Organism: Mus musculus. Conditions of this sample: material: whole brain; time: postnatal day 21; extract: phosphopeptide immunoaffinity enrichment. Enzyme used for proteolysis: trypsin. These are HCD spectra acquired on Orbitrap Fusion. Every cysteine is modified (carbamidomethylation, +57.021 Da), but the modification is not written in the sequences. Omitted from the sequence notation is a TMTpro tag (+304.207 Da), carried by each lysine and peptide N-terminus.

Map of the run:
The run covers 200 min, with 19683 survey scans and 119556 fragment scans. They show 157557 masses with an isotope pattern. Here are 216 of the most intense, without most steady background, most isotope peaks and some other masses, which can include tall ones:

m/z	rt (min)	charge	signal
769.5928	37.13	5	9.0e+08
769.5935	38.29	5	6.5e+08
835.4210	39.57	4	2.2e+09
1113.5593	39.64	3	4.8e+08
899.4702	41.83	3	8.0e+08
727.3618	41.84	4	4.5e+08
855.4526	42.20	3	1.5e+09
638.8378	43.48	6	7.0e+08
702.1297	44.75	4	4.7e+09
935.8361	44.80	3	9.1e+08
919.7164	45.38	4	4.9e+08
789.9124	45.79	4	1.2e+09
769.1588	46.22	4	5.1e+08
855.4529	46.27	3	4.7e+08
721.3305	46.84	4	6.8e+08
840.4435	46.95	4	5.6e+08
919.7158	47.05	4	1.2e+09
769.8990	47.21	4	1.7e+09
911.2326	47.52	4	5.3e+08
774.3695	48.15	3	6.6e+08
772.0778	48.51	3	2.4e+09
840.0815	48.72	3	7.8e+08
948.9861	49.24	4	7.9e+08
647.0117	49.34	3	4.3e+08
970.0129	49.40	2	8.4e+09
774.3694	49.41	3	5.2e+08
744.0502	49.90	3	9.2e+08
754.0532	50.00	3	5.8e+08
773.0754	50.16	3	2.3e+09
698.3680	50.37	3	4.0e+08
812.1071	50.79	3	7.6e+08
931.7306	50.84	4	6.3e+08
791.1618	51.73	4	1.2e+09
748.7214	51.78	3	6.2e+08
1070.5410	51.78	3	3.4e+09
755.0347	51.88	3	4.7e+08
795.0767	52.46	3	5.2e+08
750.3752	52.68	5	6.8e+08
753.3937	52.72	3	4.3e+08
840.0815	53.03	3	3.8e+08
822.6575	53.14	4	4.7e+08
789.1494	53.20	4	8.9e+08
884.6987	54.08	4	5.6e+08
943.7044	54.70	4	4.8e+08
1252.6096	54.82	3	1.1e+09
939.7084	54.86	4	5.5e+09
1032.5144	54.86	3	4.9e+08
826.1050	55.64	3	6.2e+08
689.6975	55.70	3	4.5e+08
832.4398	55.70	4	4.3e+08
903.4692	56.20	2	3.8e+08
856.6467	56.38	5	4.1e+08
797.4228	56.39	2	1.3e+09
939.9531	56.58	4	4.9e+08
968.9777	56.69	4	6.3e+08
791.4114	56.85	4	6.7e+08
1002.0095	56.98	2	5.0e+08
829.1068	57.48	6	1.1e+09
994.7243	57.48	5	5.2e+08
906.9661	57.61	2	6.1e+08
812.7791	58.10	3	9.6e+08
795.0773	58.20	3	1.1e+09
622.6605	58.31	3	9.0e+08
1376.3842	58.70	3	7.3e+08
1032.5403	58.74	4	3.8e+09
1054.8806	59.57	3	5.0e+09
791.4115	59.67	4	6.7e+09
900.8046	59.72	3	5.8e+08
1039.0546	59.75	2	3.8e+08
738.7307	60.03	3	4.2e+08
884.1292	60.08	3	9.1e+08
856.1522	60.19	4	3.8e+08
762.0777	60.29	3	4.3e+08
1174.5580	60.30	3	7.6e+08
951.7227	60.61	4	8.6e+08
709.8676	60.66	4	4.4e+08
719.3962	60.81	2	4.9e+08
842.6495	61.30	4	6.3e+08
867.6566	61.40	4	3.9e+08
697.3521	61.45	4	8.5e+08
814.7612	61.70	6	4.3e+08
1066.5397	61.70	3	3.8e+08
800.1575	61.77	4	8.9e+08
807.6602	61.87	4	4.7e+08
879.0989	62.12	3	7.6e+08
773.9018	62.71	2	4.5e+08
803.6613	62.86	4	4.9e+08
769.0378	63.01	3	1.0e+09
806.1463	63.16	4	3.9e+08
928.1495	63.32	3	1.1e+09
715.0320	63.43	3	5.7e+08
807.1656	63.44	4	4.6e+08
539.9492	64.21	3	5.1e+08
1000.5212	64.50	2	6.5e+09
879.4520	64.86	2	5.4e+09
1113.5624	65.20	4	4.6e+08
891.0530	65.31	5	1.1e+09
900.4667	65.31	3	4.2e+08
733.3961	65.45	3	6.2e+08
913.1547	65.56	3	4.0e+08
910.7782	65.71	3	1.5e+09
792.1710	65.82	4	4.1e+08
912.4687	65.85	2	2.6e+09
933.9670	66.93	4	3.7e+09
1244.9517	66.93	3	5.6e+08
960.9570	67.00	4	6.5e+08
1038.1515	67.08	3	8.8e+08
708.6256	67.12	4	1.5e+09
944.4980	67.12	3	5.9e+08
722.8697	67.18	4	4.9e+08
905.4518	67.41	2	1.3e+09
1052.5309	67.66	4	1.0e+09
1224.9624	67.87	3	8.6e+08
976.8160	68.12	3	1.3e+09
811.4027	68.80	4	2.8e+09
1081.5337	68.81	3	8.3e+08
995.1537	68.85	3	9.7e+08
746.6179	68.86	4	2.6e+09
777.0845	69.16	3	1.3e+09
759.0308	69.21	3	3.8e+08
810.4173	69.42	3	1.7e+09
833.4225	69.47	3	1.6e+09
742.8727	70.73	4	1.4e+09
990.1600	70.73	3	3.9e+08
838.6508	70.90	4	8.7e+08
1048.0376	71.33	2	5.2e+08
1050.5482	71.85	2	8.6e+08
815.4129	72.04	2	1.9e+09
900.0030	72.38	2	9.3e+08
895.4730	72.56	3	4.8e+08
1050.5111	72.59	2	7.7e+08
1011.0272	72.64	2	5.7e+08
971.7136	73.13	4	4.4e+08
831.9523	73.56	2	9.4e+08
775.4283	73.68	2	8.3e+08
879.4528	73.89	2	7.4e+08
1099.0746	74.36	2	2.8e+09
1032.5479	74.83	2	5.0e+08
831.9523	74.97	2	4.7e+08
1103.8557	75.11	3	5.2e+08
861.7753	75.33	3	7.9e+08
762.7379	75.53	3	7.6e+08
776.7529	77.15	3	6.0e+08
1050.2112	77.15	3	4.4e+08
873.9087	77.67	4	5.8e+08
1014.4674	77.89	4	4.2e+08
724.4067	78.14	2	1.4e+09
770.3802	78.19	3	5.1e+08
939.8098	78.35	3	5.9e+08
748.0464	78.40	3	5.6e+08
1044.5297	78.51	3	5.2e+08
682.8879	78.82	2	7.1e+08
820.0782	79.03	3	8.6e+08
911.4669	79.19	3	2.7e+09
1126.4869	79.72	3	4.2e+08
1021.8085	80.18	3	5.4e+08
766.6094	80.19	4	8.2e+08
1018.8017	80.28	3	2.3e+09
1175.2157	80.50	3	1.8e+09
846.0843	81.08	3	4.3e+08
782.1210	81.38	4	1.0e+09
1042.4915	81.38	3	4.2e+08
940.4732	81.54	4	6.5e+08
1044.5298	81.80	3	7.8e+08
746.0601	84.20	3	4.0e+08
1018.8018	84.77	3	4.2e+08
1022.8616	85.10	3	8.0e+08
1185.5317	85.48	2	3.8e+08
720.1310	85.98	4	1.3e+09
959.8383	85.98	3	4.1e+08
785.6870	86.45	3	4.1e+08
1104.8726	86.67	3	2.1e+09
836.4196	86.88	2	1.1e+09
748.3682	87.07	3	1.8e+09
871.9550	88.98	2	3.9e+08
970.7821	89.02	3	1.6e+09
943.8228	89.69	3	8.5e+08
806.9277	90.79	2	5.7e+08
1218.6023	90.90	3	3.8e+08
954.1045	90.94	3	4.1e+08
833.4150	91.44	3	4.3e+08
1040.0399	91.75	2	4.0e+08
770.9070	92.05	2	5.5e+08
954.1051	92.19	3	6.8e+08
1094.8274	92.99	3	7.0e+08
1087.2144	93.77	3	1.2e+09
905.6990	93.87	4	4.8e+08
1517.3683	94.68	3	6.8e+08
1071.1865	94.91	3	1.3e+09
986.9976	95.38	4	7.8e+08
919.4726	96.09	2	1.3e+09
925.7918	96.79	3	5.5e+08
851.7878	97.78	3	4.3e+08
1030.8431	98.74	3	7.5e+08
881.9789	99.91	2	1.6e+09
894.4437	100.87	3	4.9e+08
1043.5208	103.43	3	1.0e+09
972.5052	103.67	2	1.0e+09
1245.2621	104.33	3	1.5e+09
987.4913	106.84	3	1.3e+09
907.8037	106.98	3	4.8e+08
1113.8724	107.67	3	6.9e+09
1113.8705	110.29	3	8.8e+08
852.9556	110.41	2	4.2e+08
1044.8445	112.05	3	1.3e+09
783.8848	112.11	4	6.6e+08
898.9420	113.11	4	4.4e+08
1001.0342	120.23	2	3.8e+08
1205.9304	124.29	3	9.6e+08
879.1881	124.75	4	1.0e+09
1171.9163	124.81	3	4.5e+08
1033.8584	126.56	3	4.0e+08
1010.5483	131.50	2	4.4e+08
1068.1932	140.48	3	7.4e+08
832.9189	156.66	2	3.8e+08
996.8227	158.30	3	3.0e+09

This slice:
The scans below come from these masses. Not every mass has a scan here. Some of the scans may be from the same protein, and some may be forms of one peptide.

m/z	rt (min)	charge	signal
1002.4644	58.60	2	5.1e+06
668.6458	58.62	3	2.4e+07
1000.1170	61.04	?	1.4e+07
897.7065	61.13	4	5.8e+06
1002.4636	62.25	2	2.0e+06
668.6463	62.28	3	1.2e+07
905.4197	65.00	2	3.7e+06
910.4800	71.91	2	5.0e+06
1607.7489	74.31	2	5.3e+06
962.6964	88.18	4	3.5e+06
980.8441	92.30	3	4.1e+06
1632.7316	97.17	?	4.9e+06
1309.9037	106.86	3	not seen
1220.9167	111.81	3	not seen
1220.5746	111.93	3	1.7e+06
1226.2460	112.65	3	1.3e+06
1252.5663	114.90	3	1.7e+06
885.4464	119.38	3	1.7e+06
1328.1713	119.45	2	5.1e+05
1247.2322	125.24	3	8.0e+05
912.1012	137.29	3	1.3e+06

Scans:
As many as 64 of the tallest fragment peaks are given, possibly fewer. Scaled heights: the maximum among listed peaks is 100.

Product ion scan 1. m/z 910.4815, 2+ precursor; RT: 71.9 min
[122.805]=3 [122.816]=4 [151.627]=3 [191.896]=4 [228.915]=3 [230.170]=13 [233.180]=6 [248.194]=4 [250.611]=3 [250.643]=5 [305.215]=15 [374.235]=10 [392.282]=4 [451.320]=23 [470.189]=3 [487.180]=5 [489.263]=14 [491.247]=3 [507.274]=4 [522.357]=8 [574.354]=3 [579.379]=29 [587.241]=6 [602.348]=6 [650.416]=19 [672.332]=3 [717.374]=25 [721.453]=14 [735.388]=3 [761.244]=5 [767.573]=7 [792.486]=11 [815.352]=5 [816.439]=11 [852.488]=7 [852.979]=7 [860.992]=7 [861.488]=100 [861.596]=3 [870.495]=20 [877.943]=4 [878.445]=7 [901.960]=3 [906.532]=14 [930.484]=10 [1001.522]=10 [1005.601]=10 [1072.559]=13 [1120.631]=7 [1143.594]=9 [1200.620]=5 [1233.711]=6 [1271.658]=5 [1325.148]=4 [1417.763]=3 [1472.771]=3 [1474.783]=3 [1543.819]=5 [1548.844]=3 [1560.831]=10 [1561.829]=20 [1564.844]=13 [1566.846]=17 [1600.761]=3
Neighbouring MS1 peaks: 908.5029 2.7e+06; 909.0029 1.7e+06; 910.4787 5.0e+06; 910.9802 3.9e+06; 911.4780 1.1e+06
Interpreted peaks: 451.320 is y1, 522.357 is y2, 579.379 is y3, 650.416 is y4, 721.453 is y5, 792.486 is y6, 906.532 is y7, 1005.601 is y8, 1120.631 is y9, 1233.711 is y10, 587.241 is b2, 815.352 is b4, 489.263 is b2-98, 602.348 is b3-98, 717.374 is b4-98, 816.439 is b5-98, 930.484 is b6-98, 1001.522 is b7-98, 1072.559 is b8-98, 1143.594 is b9-98, 1200.620 is b10-98, 1271.658 is b11-98, 672.332 is a3, 861.488 is parent-98(2+), 901.960 is parent-17(2+), 305.215 is intact tag
Putative peptide: S(ph)DIDVNAAAGAK
Certainty: almost certain

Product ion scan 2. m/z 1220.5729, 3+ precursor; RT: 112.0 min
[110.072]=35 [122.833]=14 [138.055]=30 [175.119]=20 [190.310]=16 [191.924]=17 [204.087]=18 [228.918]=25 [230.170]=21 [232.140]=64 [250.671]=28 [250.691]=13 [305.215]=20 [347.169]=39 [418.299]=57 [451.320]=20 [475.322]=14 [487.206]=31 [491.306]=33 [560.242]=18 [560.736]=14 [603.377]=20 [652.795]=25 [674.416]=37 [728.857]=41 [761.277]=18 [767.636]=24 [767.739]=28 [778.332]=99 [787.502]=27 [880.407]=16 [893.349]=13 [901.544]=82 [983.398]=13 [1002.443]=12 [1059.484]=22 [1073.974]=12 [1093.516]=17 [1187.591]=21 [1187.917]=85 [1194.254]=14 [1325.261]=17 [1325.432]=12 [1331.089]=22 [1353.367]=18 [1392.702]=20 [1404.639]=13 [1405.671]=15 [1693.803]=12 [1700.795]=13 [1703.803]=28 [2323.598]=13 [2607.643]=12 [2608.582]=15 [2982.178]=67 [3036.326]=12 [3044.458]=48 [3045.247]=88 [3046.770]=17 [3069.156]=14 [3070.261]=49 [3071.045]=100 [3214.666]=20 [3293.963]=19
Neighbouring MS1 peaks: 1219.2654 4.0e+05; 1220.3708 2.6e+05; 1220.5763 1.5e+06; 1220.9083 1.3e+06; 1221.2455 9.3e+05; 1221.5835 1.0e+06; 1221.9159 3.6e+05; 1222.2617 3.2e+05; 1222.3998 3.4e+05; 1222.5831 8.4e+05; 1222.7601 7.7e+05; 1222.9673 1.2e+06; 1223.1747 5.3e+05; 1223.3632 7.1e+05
Interpreted peaks: 175.119 is y1, 232.140 is y2, 347.169 is y3, 778.332 is y8, 728.857 is y11(2+), 880.407 is y14(2+), 1002.443 is y16(2+), 418.299 is b1, 475.322 is b2, 603.377 is b4, 674.416 is b5, 787.502 is b6, 901.544 is b7, 1331.089 is y23-98(2+), 1392.702 is b22-98(2+), 1187.917 is parent-98(3+), 305.215 is intact tag
Putative peptide: LGAGALNPGS(ph)YASLEDTSDKMDGTASDDGR
Certainty: more likely than not
Also possible: LGAGALNPGSYAS(ph)LEDTSDKMDGTASDDGR [less likely]

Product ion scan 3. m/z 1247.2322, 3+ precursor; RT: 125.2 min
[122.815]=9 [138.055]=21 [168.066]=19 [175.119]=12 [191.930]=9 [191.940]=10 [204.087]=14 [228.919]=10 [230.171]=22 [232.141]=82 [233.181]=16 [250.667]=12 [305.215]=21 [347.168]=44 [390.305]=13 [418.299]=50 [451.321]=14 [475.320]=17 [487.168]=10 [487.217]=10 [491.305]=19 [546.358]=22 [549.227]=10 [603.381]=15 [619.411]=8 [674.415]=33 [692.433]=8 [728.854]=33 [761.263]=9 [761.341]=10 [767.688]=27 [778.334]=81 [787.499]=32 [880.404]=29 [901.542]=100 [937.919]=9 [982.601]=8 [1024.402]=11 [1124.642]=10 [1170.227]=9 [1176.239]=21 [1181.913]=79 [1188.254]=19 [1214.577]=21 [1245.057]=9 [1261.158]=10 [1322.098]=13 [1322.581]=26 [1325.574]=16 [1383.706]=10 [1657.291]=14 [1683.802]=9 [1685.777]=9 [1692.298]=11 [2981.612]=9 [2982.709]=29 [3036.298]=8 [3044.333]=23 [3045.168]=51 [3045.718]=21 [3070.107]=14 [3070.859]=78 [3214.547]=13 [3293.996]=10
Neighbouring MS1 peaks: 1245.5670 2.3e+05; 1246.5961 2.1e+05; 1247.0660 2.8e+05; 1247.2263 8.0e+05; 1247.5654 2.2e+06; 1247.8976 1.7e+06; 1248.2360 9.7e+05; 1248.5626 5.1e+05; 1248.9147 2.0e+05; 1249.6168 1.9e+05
Interpreted peaks: 175.119 is y1, 232.141 is y2, 347.168 is y3, 549.227 is y5, 778.334 is y8, 1024.402 is y10, 728.854 is y11(2+), 880.404 is y14(2+), 937.919 is y15(2+), 418.299 is b1, 475.320 is b2, 546.358 is b3, 603.381 is b4, 674.415 is b5, 787.499 is b6, 901.542 is b7, 1124.642 is b10-98, 390.305 is a1, 1214.577 is parent-98(3+), 305.215 is intact tag
Putative peptide: LGAGALNPGS(ph)YAS(ph)LEDTSDKMDGTASDDGR
Certainty: about even
Also possible: LGAGALNPGS(ph)Y(ph)ASLEDTSDKMDGTASDDGR [less likely]; LGAGALNPGSY(ph)AS(ph)LEDTSDKMDGTASDDGR [less likely]

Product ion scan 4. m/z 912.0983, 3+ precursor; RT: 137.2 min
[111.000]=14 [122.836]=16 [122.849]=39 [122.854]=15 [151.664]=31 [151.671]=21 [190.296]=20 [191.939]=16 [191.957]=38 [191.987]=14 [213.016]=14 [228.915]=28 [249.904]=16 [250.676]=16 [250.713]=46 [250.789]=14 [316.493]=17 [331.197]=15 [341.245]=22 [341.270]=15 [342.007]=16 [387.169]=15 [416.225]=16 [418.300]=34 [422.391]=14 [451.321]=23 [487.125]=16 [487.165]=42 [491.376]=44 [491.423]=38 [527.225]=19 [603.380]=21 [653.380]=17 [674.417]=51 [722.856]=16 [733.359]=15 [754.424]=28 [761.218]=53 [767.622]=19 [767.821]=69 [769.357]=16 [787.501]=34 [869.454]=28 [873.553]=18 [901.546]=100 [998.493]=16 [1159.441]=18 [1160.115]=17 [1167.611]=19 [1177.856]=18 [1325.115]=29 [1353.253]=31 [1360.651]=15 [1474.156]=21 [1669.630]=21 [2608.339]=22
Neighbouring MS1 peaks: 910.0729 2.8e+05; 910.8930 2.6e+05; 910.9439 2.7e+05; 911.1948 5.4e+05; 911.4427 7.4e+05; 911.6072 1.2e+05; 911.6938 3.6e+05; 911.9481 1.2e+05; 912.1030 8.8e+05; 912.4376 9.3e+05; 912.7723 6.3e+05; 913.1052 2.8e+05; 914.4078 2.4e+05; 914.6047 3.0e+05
Interpreted peaks: 451.321 is y1, 653.380 is y3, 754.424 is y4, 869.454 is y5, 998.493 is y6, 418.300 is b1, 603.380 is b4, 674.417 is b5, 787.501 is b6, 901.546 is b7, 873.553 is a7
Putative peptide: LGAGALNPGS(ph)YAS(ph)LEDTSDK
Certainty: more likely than not
Also possible: LGAGALNPGSY(ph)AS(ph)LEDTSDK [less likely]; LGAGALNPGS(ph)Y(ph)ASLEDTSDK [less likely]

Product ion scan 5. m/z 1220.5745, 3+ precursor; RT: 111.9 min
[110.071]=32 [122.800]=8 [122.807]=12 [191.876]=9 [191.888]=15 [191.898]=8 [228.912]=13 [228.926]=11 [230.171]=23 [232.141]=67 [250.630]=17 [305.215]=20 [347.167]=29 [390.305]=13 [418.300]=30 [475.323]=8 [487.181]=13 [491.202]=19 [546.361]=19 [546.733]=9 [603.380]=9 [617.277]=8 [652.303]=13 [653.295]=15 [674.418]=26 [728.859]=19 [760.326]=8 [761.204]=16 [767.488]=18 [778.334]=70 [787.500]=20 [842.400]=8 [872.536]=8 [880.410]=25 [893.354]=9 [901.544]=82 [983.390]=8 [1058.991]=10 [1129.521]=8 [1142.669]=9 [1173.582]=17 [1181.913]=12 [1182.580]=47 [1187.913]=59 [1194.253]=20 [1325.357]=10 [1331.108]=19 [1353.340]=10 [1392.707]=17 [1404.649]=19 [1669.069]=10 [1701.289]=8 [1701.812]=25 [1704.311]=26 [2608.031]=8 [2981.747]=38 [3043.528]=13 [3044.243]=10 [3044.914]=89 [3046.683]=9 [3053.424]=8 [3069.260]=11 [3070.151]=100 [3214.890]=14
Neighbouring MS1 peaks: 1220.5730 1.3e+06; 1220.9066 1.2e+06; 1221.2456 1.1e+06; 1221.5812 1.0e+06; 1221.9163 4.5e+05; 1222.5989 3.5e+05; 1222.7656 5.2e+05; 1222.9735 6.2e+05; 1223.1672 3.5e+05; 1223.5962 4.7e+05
Interpreted peaks: 232.141 is y2, 347.167 is y3, 778.334 is y8, 893.354 is y9, 728.859 is y11(2+), 880.410 is y14(2+), 1058.991 is y17(2+), 418.300 is b1, 475.323 is b2, 546.361 is b3, 603.380 is b4, 674.418 is b5, 787.500 is b6, 901.544 is b7, 1142.669 is b10, 760.326 is y8-18, 1331.108 is y23-98(2+), 1392.707 is b22-98(2+), 390.305 is a1, 1187.913 is parent-98(3+), 305.215 is intact tag
Putative peptide: LGAGALNPGSYAS(ph)LEDTSDKMDGTASDDGR
Certainty: more likely than not
Also possible: LGAGALNPGS(ph)YASLEDTSDKMDGTASDDGR [less likely]

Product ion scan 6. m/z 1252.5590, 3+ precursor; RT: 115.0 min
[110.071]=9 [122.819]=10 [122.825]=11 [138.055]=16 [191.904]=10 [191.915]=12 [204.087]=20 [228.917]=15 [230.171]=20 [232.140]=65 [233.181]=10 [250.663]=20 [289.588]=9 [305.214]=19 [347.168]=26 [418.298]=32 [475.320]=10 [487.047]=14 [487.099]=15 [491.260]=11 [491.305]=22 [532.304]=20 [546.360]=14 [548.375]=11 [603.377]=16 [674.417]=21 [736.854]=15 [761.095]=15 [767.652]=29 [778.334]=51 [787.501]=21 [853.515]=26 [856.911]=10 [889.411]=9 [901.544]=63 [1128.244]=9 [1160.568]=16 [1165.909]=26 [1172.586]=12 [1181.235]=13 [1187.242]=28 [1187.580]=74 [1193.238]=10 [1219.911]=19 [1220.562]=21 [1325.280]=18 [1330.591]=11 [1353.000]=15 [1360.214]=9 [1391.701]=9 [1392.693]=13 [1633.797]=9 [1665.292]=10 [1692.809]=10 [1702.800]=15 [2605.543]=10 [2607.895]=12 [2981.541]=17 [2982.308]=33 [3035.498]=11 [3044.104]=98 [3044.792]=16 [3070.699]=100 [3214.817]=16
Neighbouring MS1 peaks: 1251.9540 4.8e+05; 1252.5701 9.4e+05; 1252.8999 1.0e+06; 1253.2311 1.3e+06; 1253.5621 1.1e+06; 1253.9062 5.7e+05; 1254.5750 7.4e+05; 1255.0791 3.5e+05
Interpreted peaks: 232.140 is y2, 347.168 is y3, 778.334 is y8, 736.854 is y11(2+), 418.298 is b1, 475.320 is b2, 546.360 is b3, 603.377 is b4, 674.417 is b5, 787.501 is b6, 901.544 is b7, 1219.911 is parent-98(3+), 305.214 is intact tag
Putative peptide: LGAGALNPGS(ph)YAS(ph)LEDTSDKM(ox)DGTASDDGR
Certainty: less likely
Also possible: LGAGALNPGS(ph)YASLEDTS(ph)DKM(ox)DGTASDDGR [less likely]; LGAGALNPGS(ph)Y(ph)ASLEDTSDKM(ox)DGTASDDGR [less likely]; LGAGALNPGS(ph)YASLEDT(ph)SDKM(ox)DGTASDDGR [less likely]

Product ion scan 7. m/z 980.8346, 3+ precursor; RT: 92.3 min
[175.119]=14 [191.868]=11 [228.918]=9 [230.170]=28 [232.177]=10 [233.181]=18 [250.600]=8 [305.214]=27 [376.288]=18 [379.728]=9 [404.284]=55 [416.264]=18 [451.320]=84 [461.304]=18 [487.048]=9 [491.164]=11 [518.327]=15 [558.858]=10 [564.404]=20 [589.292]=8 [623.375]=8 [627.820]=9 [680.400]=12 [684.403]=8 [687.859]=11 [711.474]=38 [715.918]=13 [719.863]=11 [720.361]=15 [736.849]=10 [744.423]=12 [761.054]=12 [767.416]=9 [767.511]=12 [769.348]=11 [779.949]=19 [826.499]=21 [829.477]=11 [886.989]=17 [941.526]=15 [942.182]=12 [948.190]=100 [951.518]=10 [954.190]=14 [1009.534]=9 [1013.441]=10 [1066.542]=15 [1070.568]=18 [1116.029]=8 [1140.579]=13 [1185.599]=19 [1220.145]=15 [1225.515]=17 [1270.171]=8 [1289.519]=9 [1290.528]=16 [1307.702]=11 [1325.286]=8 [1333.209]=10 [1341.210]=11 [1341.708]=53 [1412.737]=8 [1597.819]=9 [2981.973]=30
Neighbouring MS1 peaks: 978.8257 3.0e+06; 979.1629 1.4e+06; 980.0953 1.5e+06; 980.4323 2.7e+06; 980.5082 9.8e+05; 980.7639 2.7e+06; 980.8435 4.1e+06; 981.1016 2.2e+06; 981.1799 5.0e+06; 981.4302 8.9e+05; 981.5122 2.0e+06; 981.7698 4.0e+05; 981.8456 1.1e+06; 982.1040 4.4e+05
Interpreted peaks: 451.320 is y1, 564.404 is y2, 711.474 is y3, 826.499 is y4, 941.526 is y5, 1070.568 is y6, 1185.599 is y7, 1412.737 is y10, 1597.819 is y13, 404.284 is b1, 461.304 is b2, 518.327 is b3, 1220.145 is y19-98(2+), 684.403 is b5-98, 558.858 is b6-98(2+), 623.375 is b7-98(2+), 680.400 is b9-98(2+), 715.918 is b10-98(2+), 744.423 is b11-98(2+), 779.949 is b12-98(2+), 829.477 is b13-98(2+), 886.989 is b14-98(2+), 951.518 is b15-98(2+), 1066.542 is b17-98(2+), 376.288 is a1, 948.190 is parent-98(3+), 305.214 is intact tag
Putative peptide: VGGPS(ph)KEGGAGAVDEDDFIK
Certainty: highly likely

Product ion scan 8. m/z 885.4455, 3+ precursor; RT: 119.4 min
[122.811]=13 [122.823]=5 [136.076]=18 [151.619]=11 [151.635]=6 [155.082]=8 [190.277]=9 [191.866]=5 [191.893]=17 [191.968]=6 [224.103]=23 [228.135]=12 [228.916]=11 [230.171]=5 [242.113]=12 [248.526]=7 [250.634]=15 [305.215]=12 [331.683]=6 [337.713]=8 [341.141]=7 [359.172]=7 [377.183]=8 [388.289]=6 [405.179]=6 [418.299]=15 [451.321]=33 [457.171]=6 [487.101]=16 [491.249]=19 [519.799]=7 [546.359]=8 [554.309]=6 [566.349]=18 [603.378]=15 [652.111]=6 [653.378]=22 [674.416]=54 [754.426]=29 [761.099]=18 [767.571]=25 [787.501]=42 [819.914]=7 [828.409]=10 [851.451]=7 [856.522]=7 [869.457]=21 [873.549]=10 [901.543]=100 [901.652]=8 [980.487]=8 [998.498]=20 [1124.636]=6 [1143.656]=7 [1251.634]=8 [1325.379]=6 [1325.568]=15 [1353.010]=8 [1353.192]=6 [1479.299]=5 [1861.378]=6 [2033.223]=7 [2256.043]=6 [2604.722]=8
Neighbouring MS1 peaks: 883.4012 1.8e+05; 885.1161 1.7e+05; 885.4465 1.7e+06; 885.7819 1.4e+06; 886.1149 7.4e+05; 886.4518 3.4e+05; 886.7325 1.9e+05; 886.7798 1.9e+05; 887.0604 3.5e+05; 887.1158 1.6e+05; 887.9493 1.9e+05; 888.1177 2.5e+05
Interpreted peaks: 451.321 is y1, 566.349 is y2, 653.378 is y3, 754.426 is y4, 869.457 is y5, 998.498 is y6, 418.299 is b1, 546.359 is b3, 603.378 is b4, 674.416 is b5, 787.501 is b6, 901.543 is b7, 851.451 is y5-18, 980.487 is y6-18, 1251.634 is y9-98, 828.409 is y13-98(2+), 1124.636 is b10-18, 873.549 is a7, 155.082 is int PG, 224.103 is int PGS-18, 228.135 is int LN, 242.113 is int PGS, 405.179 is int PGSY, 136.076 is imm Y, 305.215 is intact tag
Putative peptide: LGAGALNPGSYAS(ph)LEDTSDK
Certainty: about even
Also possible: LGAGALNPGS(ph)YASLEDTSDK [about even]

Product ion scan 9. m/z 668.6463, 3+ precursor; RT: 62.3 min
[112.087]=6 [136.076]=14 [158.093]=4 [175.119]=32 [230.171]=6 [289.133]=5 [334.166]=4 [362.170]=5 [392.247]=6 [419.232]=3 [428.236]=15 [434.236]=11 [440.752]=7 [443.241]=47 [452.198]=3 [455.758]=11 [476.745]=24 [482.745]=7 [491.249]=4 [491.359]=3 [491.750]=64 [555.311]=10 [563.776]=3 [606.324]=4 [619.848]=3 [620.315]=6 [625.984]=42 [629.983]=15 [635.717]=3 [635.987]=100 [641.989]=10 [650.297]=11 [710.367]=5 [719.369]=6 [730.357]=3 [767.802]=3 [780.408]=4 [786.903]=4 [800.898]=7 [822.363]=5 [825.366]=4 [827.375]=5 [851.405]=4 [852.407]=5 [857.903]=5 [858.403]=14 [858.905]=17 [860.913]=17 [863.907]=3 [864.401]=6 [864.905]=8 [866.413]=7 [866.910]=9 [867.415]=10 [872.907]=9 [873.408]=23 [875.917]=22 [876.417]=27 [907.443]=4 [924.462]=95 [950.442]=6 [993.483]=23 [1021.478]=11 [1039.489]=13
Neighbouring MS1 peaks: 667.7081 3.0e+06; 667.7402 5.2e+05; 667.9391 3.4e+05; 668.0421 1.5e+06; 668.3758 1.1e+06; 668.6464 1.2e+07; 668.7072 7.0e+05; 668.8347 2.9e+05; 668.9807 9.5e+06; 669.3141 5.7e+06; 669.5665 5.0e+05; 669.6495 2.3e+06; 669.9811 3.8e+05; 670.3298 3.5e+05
Interpreted peaks: 175.119 is y1, 334.166 is y5(2+), 780.408 is y6, 924.462 is y8, 1039.489 is y9, 392.247 is b1, 555.311 is b2, 158.093 is y1-17, 289.133 is y2-17, 452.198 is y3-17, 650.297 is y5-17, 907.443 is y8-17, 1021.478 is y9-18, 434.236 is b5-98(2+), 491.750 is b6-98(2+), 563.776 is b8-98(2+), 620.315 is b9-98(2+), 719.369 is b11-98(2+), 800.898 is b12-98(2+), 866.413 is b13-98(2+), 635.987 is parent-98(3+), 362.170 is int PTY, 112.087 is imm R-17, 136.076 is imm Y, 866.910 is b13-98(2+) 13C, 867.415 is b13-98(2+) 13C2
Putative peptide: SYS(ph)SRN(deam)GSIPTYMR
Certainty: highly likely

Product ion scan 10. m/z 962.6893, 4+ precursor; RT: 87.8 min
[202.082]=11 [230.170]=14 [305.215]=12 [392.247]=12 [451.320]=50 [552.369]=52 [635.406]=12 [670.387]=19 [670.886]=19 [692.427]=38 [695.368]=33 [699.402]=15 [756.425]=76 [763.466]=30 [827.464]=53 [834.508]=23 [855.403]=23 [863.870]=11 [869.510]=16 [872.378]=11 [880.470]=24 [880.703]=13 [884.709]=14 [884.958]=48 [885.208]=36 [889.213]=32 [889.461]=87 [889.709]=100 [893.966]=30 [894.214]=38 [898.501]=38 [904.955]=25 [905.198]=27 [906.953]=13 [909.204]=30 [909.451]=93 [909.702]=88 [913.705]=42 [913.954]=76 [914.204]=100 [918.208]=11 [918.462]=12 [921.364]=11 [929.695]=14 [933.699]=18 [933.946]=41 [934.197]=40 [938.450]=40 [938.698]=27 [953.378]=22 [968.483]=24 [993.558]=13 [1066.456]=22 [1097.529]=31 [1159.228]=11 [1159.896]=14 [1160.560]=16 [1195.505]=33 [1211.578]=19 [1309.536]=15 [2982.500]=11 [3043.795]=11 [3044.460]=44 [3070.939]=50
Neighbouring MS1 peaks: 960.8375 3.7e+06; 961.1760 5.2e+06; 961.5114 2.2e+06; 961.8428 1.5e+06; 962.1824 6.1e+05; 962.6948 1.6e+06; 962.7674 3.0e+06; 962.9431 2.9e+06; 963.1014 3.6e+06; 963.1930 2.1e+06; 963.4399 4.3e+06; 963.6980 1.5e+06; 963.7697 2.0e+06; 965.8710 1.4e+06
Interpreted peaks: none made
Putative peptide: not identified

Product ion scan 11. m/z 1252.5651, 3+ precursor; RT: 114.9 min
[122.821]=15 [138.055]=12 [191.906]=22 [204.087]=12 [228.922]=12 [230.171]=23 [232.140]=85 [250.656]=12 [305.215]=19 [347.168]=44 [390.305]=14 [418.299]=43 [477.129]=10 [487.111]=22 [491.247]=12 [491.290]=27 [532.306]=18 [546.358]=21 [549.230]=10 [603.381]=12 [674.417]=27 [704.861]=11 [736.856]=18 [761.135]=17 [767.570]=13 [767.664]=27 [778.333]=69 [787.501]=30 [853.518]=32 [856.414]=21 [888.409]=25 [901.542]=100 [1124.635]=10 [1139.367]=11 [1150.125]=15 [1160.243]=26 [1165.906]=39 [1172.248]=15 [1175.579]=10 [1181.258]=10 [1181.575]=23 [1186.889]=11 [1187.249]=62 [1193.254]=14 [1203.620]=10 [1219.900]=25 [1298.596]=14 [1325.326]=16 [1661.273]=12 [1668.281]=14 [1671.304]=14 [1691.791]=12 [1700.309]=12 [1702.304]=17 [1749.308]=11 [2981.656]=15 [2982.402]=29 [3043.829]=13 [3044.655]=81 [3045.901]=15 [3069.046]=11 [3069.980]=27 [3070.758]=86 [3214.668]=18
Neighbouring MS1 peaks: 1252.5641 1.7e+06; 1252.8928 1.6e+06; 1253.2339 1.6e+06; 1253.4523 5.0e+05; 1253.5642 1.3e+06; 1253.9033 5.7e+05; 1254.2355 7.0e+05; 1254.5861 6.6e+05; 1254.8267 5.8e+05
Interpreted peaks: 232.140 is y2, 347.168 is y3, 549.230 is y5, 778.333 is y8, 736.856 is y11(2+), 888.409 is y14(2+), 418.299 is b1, 546.358 is b3, 603.381 is b4, 674.417 is b5, 787.501 is b6, 901.542 is b7, 856.414 is y14-64(2+), 1124.635 is b10-98, 390.305 is a1, 1219.900 is parent-98(3+), 305.215 is intact tag
Putative peptide: LGAGALNPGS(ph)YAS(ph)LEDTSDKM(ox)DGTASDDGR
Certainty: about even
Also possible: LGAGALNPGS(ph)Y(ph)ASLEDTSDKM(ox)DGTASDDGR [less likely]; LGAGALNPGSY(ph)AS(ph)LEDTSDKM(ox)DGTASDDGR [less likely]

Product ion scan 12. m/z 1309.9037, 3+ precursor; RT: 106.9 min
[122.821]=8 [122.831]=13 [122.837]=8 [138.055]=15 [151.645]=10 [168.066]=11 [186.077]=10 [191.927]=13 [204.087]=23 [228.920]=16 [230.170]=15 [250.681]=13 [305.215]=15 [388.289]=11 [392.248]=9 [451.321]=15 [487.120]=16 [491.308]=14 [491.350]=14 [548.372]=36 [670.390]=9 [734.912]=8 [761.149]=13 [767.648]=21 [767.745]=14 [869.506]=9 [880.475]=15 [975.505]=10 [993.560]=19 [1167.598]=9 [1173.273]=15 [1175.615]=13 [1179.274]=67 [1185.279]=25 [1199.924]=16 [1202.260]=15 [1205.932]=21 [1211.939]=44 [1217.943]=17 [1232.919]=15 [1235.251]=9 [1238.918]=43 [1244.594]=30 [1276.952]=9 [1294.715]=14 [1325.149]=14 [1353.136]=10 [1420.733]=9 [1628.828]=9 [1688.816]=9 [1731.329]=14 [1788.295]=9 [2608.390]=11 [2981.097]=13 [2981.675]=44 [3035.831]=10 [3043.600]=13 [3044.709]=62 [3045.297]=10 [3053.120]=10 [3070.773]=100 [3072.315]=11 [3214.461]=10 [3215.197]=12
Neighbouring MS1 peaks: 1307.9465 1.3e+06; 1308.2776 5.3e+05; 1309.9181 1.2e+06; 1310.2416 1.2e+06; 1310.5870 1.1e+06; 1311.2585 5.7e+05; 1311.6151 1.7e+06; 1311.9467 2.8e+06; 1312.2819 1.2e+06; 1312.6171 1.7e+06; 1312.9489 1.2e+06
Interpreted peaks: 451.321 is y1, 869.506 is y5, 670.390 is y9(2+), 734.912 is y10(2+), 392.248 is b1, 880.475 is b7, 993.560 is b8, 1420.733 is b12, 305.215 is intact tag
Putative peptide: SSGSVASLPQSDRS(ph)S(ph)S(ph)S(ph)SQESLNRPFSSK
Certainty: less likely
Also possible: SSGSVASLPQSDRS(ph)S(ph)SS(ph)S(ph)QESLNRPFSSK [less likely]; SSGSVASLPQSDRS(ph)SS(ph)S(ph)S(ph)QESLNRPFSSK [less likely]; SSGSVASLPQSDRS(ph)S(ph)S(ph)SS(ph)QESLNRPFSSK [less likely]

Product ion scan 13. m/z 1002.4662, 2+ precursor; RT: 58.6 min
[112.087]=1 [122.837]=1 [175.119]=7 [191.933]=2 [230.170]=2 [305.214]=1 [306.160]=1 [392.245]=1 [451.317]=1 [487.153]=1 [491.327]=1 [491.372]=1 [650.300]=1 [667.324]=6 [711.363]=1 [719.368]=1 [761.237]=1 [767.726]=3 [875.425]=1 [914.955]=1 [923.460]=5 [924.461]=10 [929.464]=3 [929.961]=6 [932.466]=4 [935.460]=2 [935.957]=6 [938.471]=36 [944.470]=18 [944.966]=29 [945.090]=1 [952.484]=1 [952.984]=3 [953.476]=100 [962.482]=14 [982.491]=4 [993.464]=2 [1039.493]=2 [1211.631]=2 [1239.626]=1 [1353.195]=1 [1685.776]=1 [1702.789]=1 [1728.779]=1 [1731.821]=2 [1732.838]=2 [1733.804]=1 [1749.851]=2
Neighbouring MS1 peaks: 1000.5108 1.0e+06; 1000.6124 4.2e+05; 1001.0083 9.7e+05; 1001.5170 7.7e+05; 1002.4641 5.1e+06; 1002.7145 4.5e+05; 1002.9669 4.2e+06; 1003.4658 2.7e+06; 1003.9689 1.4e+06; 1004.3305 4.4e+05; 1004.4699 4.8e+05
The same neutral mass as scan 9, at another charge, but 4 min earlier. Recurring here: that scan's b1, y1, y8 and y9.
Interpreted peaks: 175.119 is y1, 306.160 is y2, 667.324 is y5, 924.461 is y8, 1039.493 is y9, 392.245 is b1, 650.300 is y5-17, 711.363 is b4-98, 982.491 is b6-98, 1239.626 is b9-98, 719.368 is b11-98(2+), 1731.821 is b13-98, 953.476 is parent-98(2+), 993.464 is parent-18(2+), 112.087 is imm R-17, 305.214 is intact tag, 1732.838 is b13-98 13C
Putative peptide: SYS(ph)SRN(deam)GSIPTYMR
Certainty: highly likely

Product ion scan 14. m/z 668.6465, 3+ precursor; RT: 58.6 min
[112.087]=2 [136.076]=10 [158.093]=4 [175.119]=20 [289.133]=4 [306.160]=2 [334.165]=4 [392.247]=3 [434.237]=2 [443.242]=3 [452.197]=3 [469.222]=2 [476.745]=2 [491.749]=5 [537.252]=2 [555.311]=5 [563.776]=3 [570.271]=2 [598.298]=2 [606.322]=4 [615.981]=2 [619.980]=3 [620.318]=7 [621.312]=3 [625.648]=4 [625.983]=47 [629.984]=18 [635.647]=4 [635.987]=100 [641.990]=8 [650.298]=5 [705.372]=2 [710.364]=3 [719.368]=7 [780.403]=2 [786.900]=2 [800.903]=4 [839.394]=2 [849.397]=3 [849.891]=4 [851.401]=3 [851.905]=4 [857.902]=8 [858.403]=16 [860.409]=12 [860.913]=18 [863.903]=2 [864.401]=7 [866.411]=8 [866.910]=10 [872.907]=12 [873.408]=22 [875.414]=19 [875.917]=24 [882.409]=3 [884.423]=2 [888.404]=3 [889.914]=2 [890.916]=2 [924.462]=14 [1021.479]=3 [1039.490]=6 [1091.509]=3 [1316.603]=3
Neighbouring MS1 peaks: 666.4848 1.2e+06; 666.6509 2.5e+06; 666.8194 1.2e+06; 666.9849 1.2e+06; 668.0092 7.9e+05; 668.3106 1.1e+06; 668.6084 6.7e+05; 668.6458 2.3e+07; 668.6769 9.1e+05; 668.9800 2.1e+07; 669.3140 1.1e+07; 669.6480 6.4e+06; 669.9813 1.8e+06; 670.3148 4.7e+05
The same neutral mass as scan 13, in a different charge state and at about the same time. Recurring here: that scan's b1, y1, y2, y8 and y9.
Interpreted peaks: 175.119 is y1, 306.160 is y2, 469.222 is y3, 570.271 is y4, 334.165 is y5(2+), 780.403 is y6, 924.462 is y8, 1039.490 is y9, 598.298 is y10(2+), 392.247 is b1, 555.311 is b2, 849.891 is b12(2+), 158.093 is y1-17, 289.133 is y2-17, 452.197 is y3-17, 650.298 is y5-17, 1021.479 is y9-18, 434.237 is b5-98(2+), 491.749 is b6-98(2+), 563.776 is b8-98(2+), 620.318 is b9-98(2+), 719.368 is b11-98(2+), 800.903 is b12-98(2+), 635.987 is parent-98(3+), 112.087 is imm R-17, 136.076 is imm Y
Putative peptide: SYS(ph)SRN(deam)GSIPTYMR
Certainty: highly likely

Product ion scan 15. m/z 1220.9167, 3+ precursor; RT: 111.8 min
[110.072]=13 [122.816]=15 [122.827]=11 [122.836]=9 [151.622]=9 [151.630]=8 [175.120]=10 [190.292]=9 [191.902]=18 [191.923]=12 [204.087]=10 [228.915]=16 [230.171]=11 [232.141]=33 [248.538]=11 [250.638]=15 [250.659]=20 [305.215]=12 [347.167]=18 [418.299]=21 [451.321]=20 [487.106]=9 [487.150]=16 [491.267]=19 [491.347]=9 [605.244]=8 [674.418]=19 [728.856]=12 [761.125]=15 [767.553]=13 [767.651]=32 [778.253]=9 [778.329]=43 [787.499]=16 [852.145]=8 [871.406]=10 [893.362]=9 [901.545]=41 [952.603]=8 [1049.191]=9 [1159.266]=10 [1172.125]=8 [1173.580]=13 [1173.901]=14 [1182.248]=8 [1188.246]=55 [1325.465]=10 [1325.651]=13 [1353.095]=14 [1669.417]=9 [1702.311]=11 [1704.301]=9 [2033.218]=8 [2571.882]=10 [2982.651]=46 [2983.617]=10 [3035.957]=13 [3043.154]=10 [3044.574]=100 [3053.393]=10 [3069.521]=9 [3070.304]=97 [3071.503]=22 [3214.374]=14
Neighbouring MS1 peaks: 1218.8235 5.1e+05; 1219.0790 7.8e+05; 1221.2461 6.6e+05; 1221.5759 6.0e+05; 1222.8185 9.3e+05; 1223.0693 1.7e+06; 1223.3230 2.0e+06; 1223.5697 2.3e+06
Interpreted peaks: 175.120 is y1, 232.141 is y2, 347.167 is y3, 778.329 is y8, 893.362 is y9, 728.856 is y11(2+), 418.299 is b1, 674.418 is b5, 787.499 is b6, 901.545 is b7, 871.406 is y14-98(2+), 305.215 is intact tag
Putative peptide: LGAGALNPGSYASLEDTS(ph)DKMDGTASDDGR as its M+1 isotope
Certainty: about even
Also possible: LGAGALNPGSYASLEDT(ph)SDKMDGTASDDGR as its M+1 isotope [less likely]; LGAGALNPGS(ph)YASLEDTSDKMDGTASDDGR as its M+1 isotope [less likely]

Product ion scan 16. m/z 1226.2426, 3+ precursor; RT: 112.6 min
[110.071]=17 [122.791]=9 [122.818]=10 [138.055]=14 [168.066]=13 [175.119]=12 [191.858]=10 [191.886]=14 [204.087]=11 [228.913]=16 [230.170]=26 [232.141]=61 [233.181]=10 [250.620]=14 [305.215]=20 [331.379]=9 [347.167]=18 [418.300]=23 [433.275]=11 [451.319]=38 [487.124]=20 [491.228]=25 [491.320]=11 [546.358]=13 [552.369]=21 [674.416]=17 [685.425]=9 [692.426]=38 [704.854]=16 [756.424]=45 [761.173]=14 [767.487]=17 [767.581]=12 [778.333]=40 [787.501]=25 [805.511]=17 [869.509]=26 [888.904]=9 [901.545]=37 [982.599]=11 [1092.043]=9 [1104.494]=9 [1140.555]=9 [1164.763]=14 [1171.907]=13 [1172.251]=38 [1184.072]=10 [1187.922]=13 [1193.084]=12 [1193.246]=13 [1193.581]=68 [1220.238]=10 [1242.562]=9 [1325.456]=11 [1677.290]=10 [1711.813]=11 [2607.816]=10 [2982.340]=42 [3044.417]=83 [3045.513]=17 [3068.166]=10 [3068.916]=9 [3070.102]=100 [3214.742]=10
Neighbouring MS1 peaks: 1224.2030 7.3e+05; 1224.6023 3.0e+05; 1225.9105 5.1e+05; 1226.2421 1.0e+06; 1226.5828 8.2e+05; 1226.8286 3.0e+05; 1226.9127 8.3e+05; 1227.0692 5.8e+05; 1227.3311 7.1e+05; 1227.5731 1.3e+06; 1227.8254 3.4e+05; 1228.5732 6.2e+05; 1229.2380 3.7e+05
Interpreted peaks: 175.119 is y1, 232.141 is y2, 347.167 is y3, 778.333 is y8, 418.300 is b1, 546.358 is b3, 674.416 is b5, 787.501 is b6, 901.545 is b7, 1711.813 is y14-64, 1193.246 is parent-98(3+), 1220.238 is parent-17(3+), 305.215 is intact tag, 1193.581 is parent-98(3+) 13C
Putative peptide: LGAGALNPGS(ph)YASLEDTSDKM(ox)DGTASDDGR as its M+1 isotope
Certainty: about even
Also possible: LGAGALNPGSYAS(ph)LEDTSDKM(ox)DGTASDDGR as its M+1 isotope [less likely]; LGAGALNPGSYASLEDTS(ph)DKM(ox)DGTASDDGR as its M+1 isotope [less likely]; LGAGALNPGSYASLEDT(ph)SDKM(ox)DGTASDDGR as its M+1 isotope [less likely]

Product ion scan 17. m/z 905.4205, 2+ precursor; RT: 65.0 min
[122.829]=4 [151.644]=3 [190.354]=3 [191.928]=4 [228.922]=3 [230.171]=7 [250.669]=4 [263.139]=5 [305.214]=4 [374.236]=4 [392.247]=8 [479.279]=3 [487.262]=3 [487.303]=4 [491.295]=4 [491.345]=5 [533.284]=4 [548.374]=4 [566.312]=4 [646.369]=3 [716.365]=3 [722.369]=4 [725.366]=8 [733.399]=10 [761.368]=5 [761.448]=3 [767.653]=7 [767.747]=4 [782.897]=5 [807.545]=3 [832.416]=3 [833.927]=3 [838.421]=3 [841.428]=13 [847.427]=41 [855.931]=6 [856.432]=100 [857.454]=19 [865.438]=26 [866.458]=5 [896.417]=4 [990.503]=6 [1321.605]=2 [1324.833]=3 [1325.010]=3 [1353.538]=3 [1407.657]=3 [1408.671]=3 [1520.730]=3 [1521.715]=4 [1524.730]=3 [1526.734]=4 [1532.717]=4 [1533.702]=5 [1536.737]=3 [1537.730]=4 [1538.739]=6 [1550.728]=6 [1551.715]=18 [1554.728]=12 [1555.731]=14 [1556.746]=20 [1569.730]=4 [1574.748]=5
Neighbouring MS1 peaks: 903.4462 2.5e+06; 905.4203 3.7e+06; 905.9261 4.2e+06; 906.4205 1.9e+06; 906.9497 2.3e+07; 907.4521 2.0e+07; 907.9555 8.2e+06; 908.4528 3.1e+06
Interpreted peaks: 263.139 is y2, 533.284 is y4, 646.369 is y5, 733.399 is y6, 990.503 is y8, 392.247 is b1, 479.279 is b2, 566.312 is b3, 722.369 is b5-98, 725.366 is b11-98(2+), 856.432 is parent-98(2+), 896.417 is parent-18(2+), 305.214 is intact tag
Putative peptide: SSSS(ph)SQESLNRPF
Certainty: about even
Also possible: SSSSS(ph)QESLNRPF [about even]

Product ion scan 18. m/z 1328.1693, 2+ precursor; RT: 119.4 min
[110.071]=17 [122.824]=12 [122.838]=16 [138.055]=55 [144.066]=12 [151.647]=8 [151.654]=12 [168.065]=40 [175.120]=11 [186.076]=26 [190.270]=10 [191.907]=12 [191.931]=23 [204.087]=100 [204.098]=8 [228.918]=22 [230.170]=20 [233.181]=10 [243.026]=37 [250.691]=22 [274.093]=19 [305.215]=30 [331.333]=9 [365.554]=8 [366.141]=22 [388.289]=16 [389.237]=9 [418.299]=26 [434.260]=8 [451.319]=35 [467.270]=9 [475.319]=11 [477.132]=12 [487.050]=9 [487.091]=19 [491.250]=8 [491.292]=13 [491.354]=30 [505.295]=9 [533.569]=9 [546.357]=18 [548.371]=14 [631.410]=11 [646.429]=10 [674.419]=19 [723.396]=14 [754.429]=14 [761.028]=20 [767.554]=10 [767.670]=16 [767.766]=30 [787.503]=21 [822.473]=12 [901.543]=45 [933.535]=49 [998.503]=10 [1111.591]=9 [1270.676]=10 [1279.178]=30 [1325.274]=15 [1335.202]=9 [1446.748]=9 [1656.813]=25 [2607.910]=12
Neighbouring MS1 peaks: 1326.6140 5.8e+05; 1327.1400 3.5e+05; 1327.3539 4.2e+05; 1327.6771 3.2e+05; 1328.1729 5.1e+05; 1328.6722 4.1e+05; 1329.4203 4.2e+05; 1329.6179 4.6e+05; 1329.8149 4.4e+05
Interpreted peaks: 451.319 is y1, 754.429 is y4, 998.503 is y6, 1111.591 is y7, 418.299 is b1, 475.319 is b2, 546.357 is b3, 674.419 is b5, 787.503 is b6, 901.543 is b7, 1656.813 is b14, 305.215 is intact tag
Putative peptide: LGAGALNPGS(ph)YASLEDTSDK as its M+1 isotope
Certainty: about even
Also possible: LGAGALNPGSYAS(ph)LEDTSDK as its M+1 isotope [less likely]; LGAGALNPGSY(ph)ASLEDTSDK as its M+1 isotope [less likely]

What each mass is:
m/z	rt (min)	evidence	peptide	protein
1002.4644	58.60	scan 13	SYS(ph)SRN(deam)GSIPTYMR	Clasp2
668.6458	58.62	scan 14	SYS(ph)SRN(deam)GSIPTYMR	Clasp2
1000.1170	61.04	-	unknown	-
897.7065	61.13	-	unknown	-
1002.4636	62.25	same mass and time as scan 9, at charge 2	SYS(ph)SRN(deam)GSIPTYMR	Clasp2
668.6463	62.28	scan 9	SYS(ph)SRN(deam)GSIPTYMR	Clasp2
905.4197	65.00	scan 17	SSSS(ph)SQESLNRPF (site uncertain)	Clasp2
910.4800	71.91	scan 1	S(ph)DIDVNAAAGAK	Clasp2
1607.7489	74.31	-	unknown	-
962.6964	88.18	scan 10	unknown	-
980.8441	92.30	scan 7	VGGPS(ph)KEGGAGAVDEDDFIK	Clasp2
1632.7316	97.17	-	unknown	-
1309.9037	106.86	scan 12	SSGSVASLPQSDRS(ph)S(ph)S(ph)S(ph)SQESLNRPFSSK (only a guess)	Clasp2, if the peptide is right
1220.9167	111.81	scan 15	LGAGALNPGSYASLEDTS(ph)DKMDGTASDDGR as its M+1 isotope (site uncertain)	Clasp2
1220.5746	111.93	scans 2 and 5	LGAGALNPGSYAS(ph)LEDTSDKMDGTASDDGR (site uncertain)	Clasp2
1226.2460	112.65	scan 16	LGAGALNPGS(ph)YASLEDTSDKM(ox)DGTASDDGR as its M+1 isotope (site uncertain)	Clasp2
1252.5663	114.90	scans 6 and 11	LGAGALNPGS(ph)YAS(ph)LEDTSDKM(ox)DGTASDDGR (uncertain)	Clasp2, if the peptide is right
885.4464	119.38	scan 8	LGAGALNPGSYAS(ph)LEDTSDK (site uncertain)	Clasp2
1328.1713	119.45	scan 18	LGAGALNPGS(ph)YASLEDTSDK as its M+1 isotope (site uncertain)	Clasp2
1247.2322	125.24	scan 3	LGAGALNPGS(ph)YAS(ph)LEDTSDKMDGTASDDGR (site uncertain)	Clasp2
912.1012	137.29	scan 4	LGAGALNPGS(ph)YAS(ph)LEDTSDK (site uncertain)	Clasp2

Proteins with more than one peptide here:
- Scans 1, 2, 3, 4, 5, 7, 8, 9, 13, 14, 15, 16, 17 and 18: 6 peptides of CLIP-associating protein 2 (Clasp2, Q8BRT1). These scans cover residues 59-78, 329-341, 376-387, 401-430 and 630-643 of its 1286 residues. Scans 6, 11 and 12 may belong here too.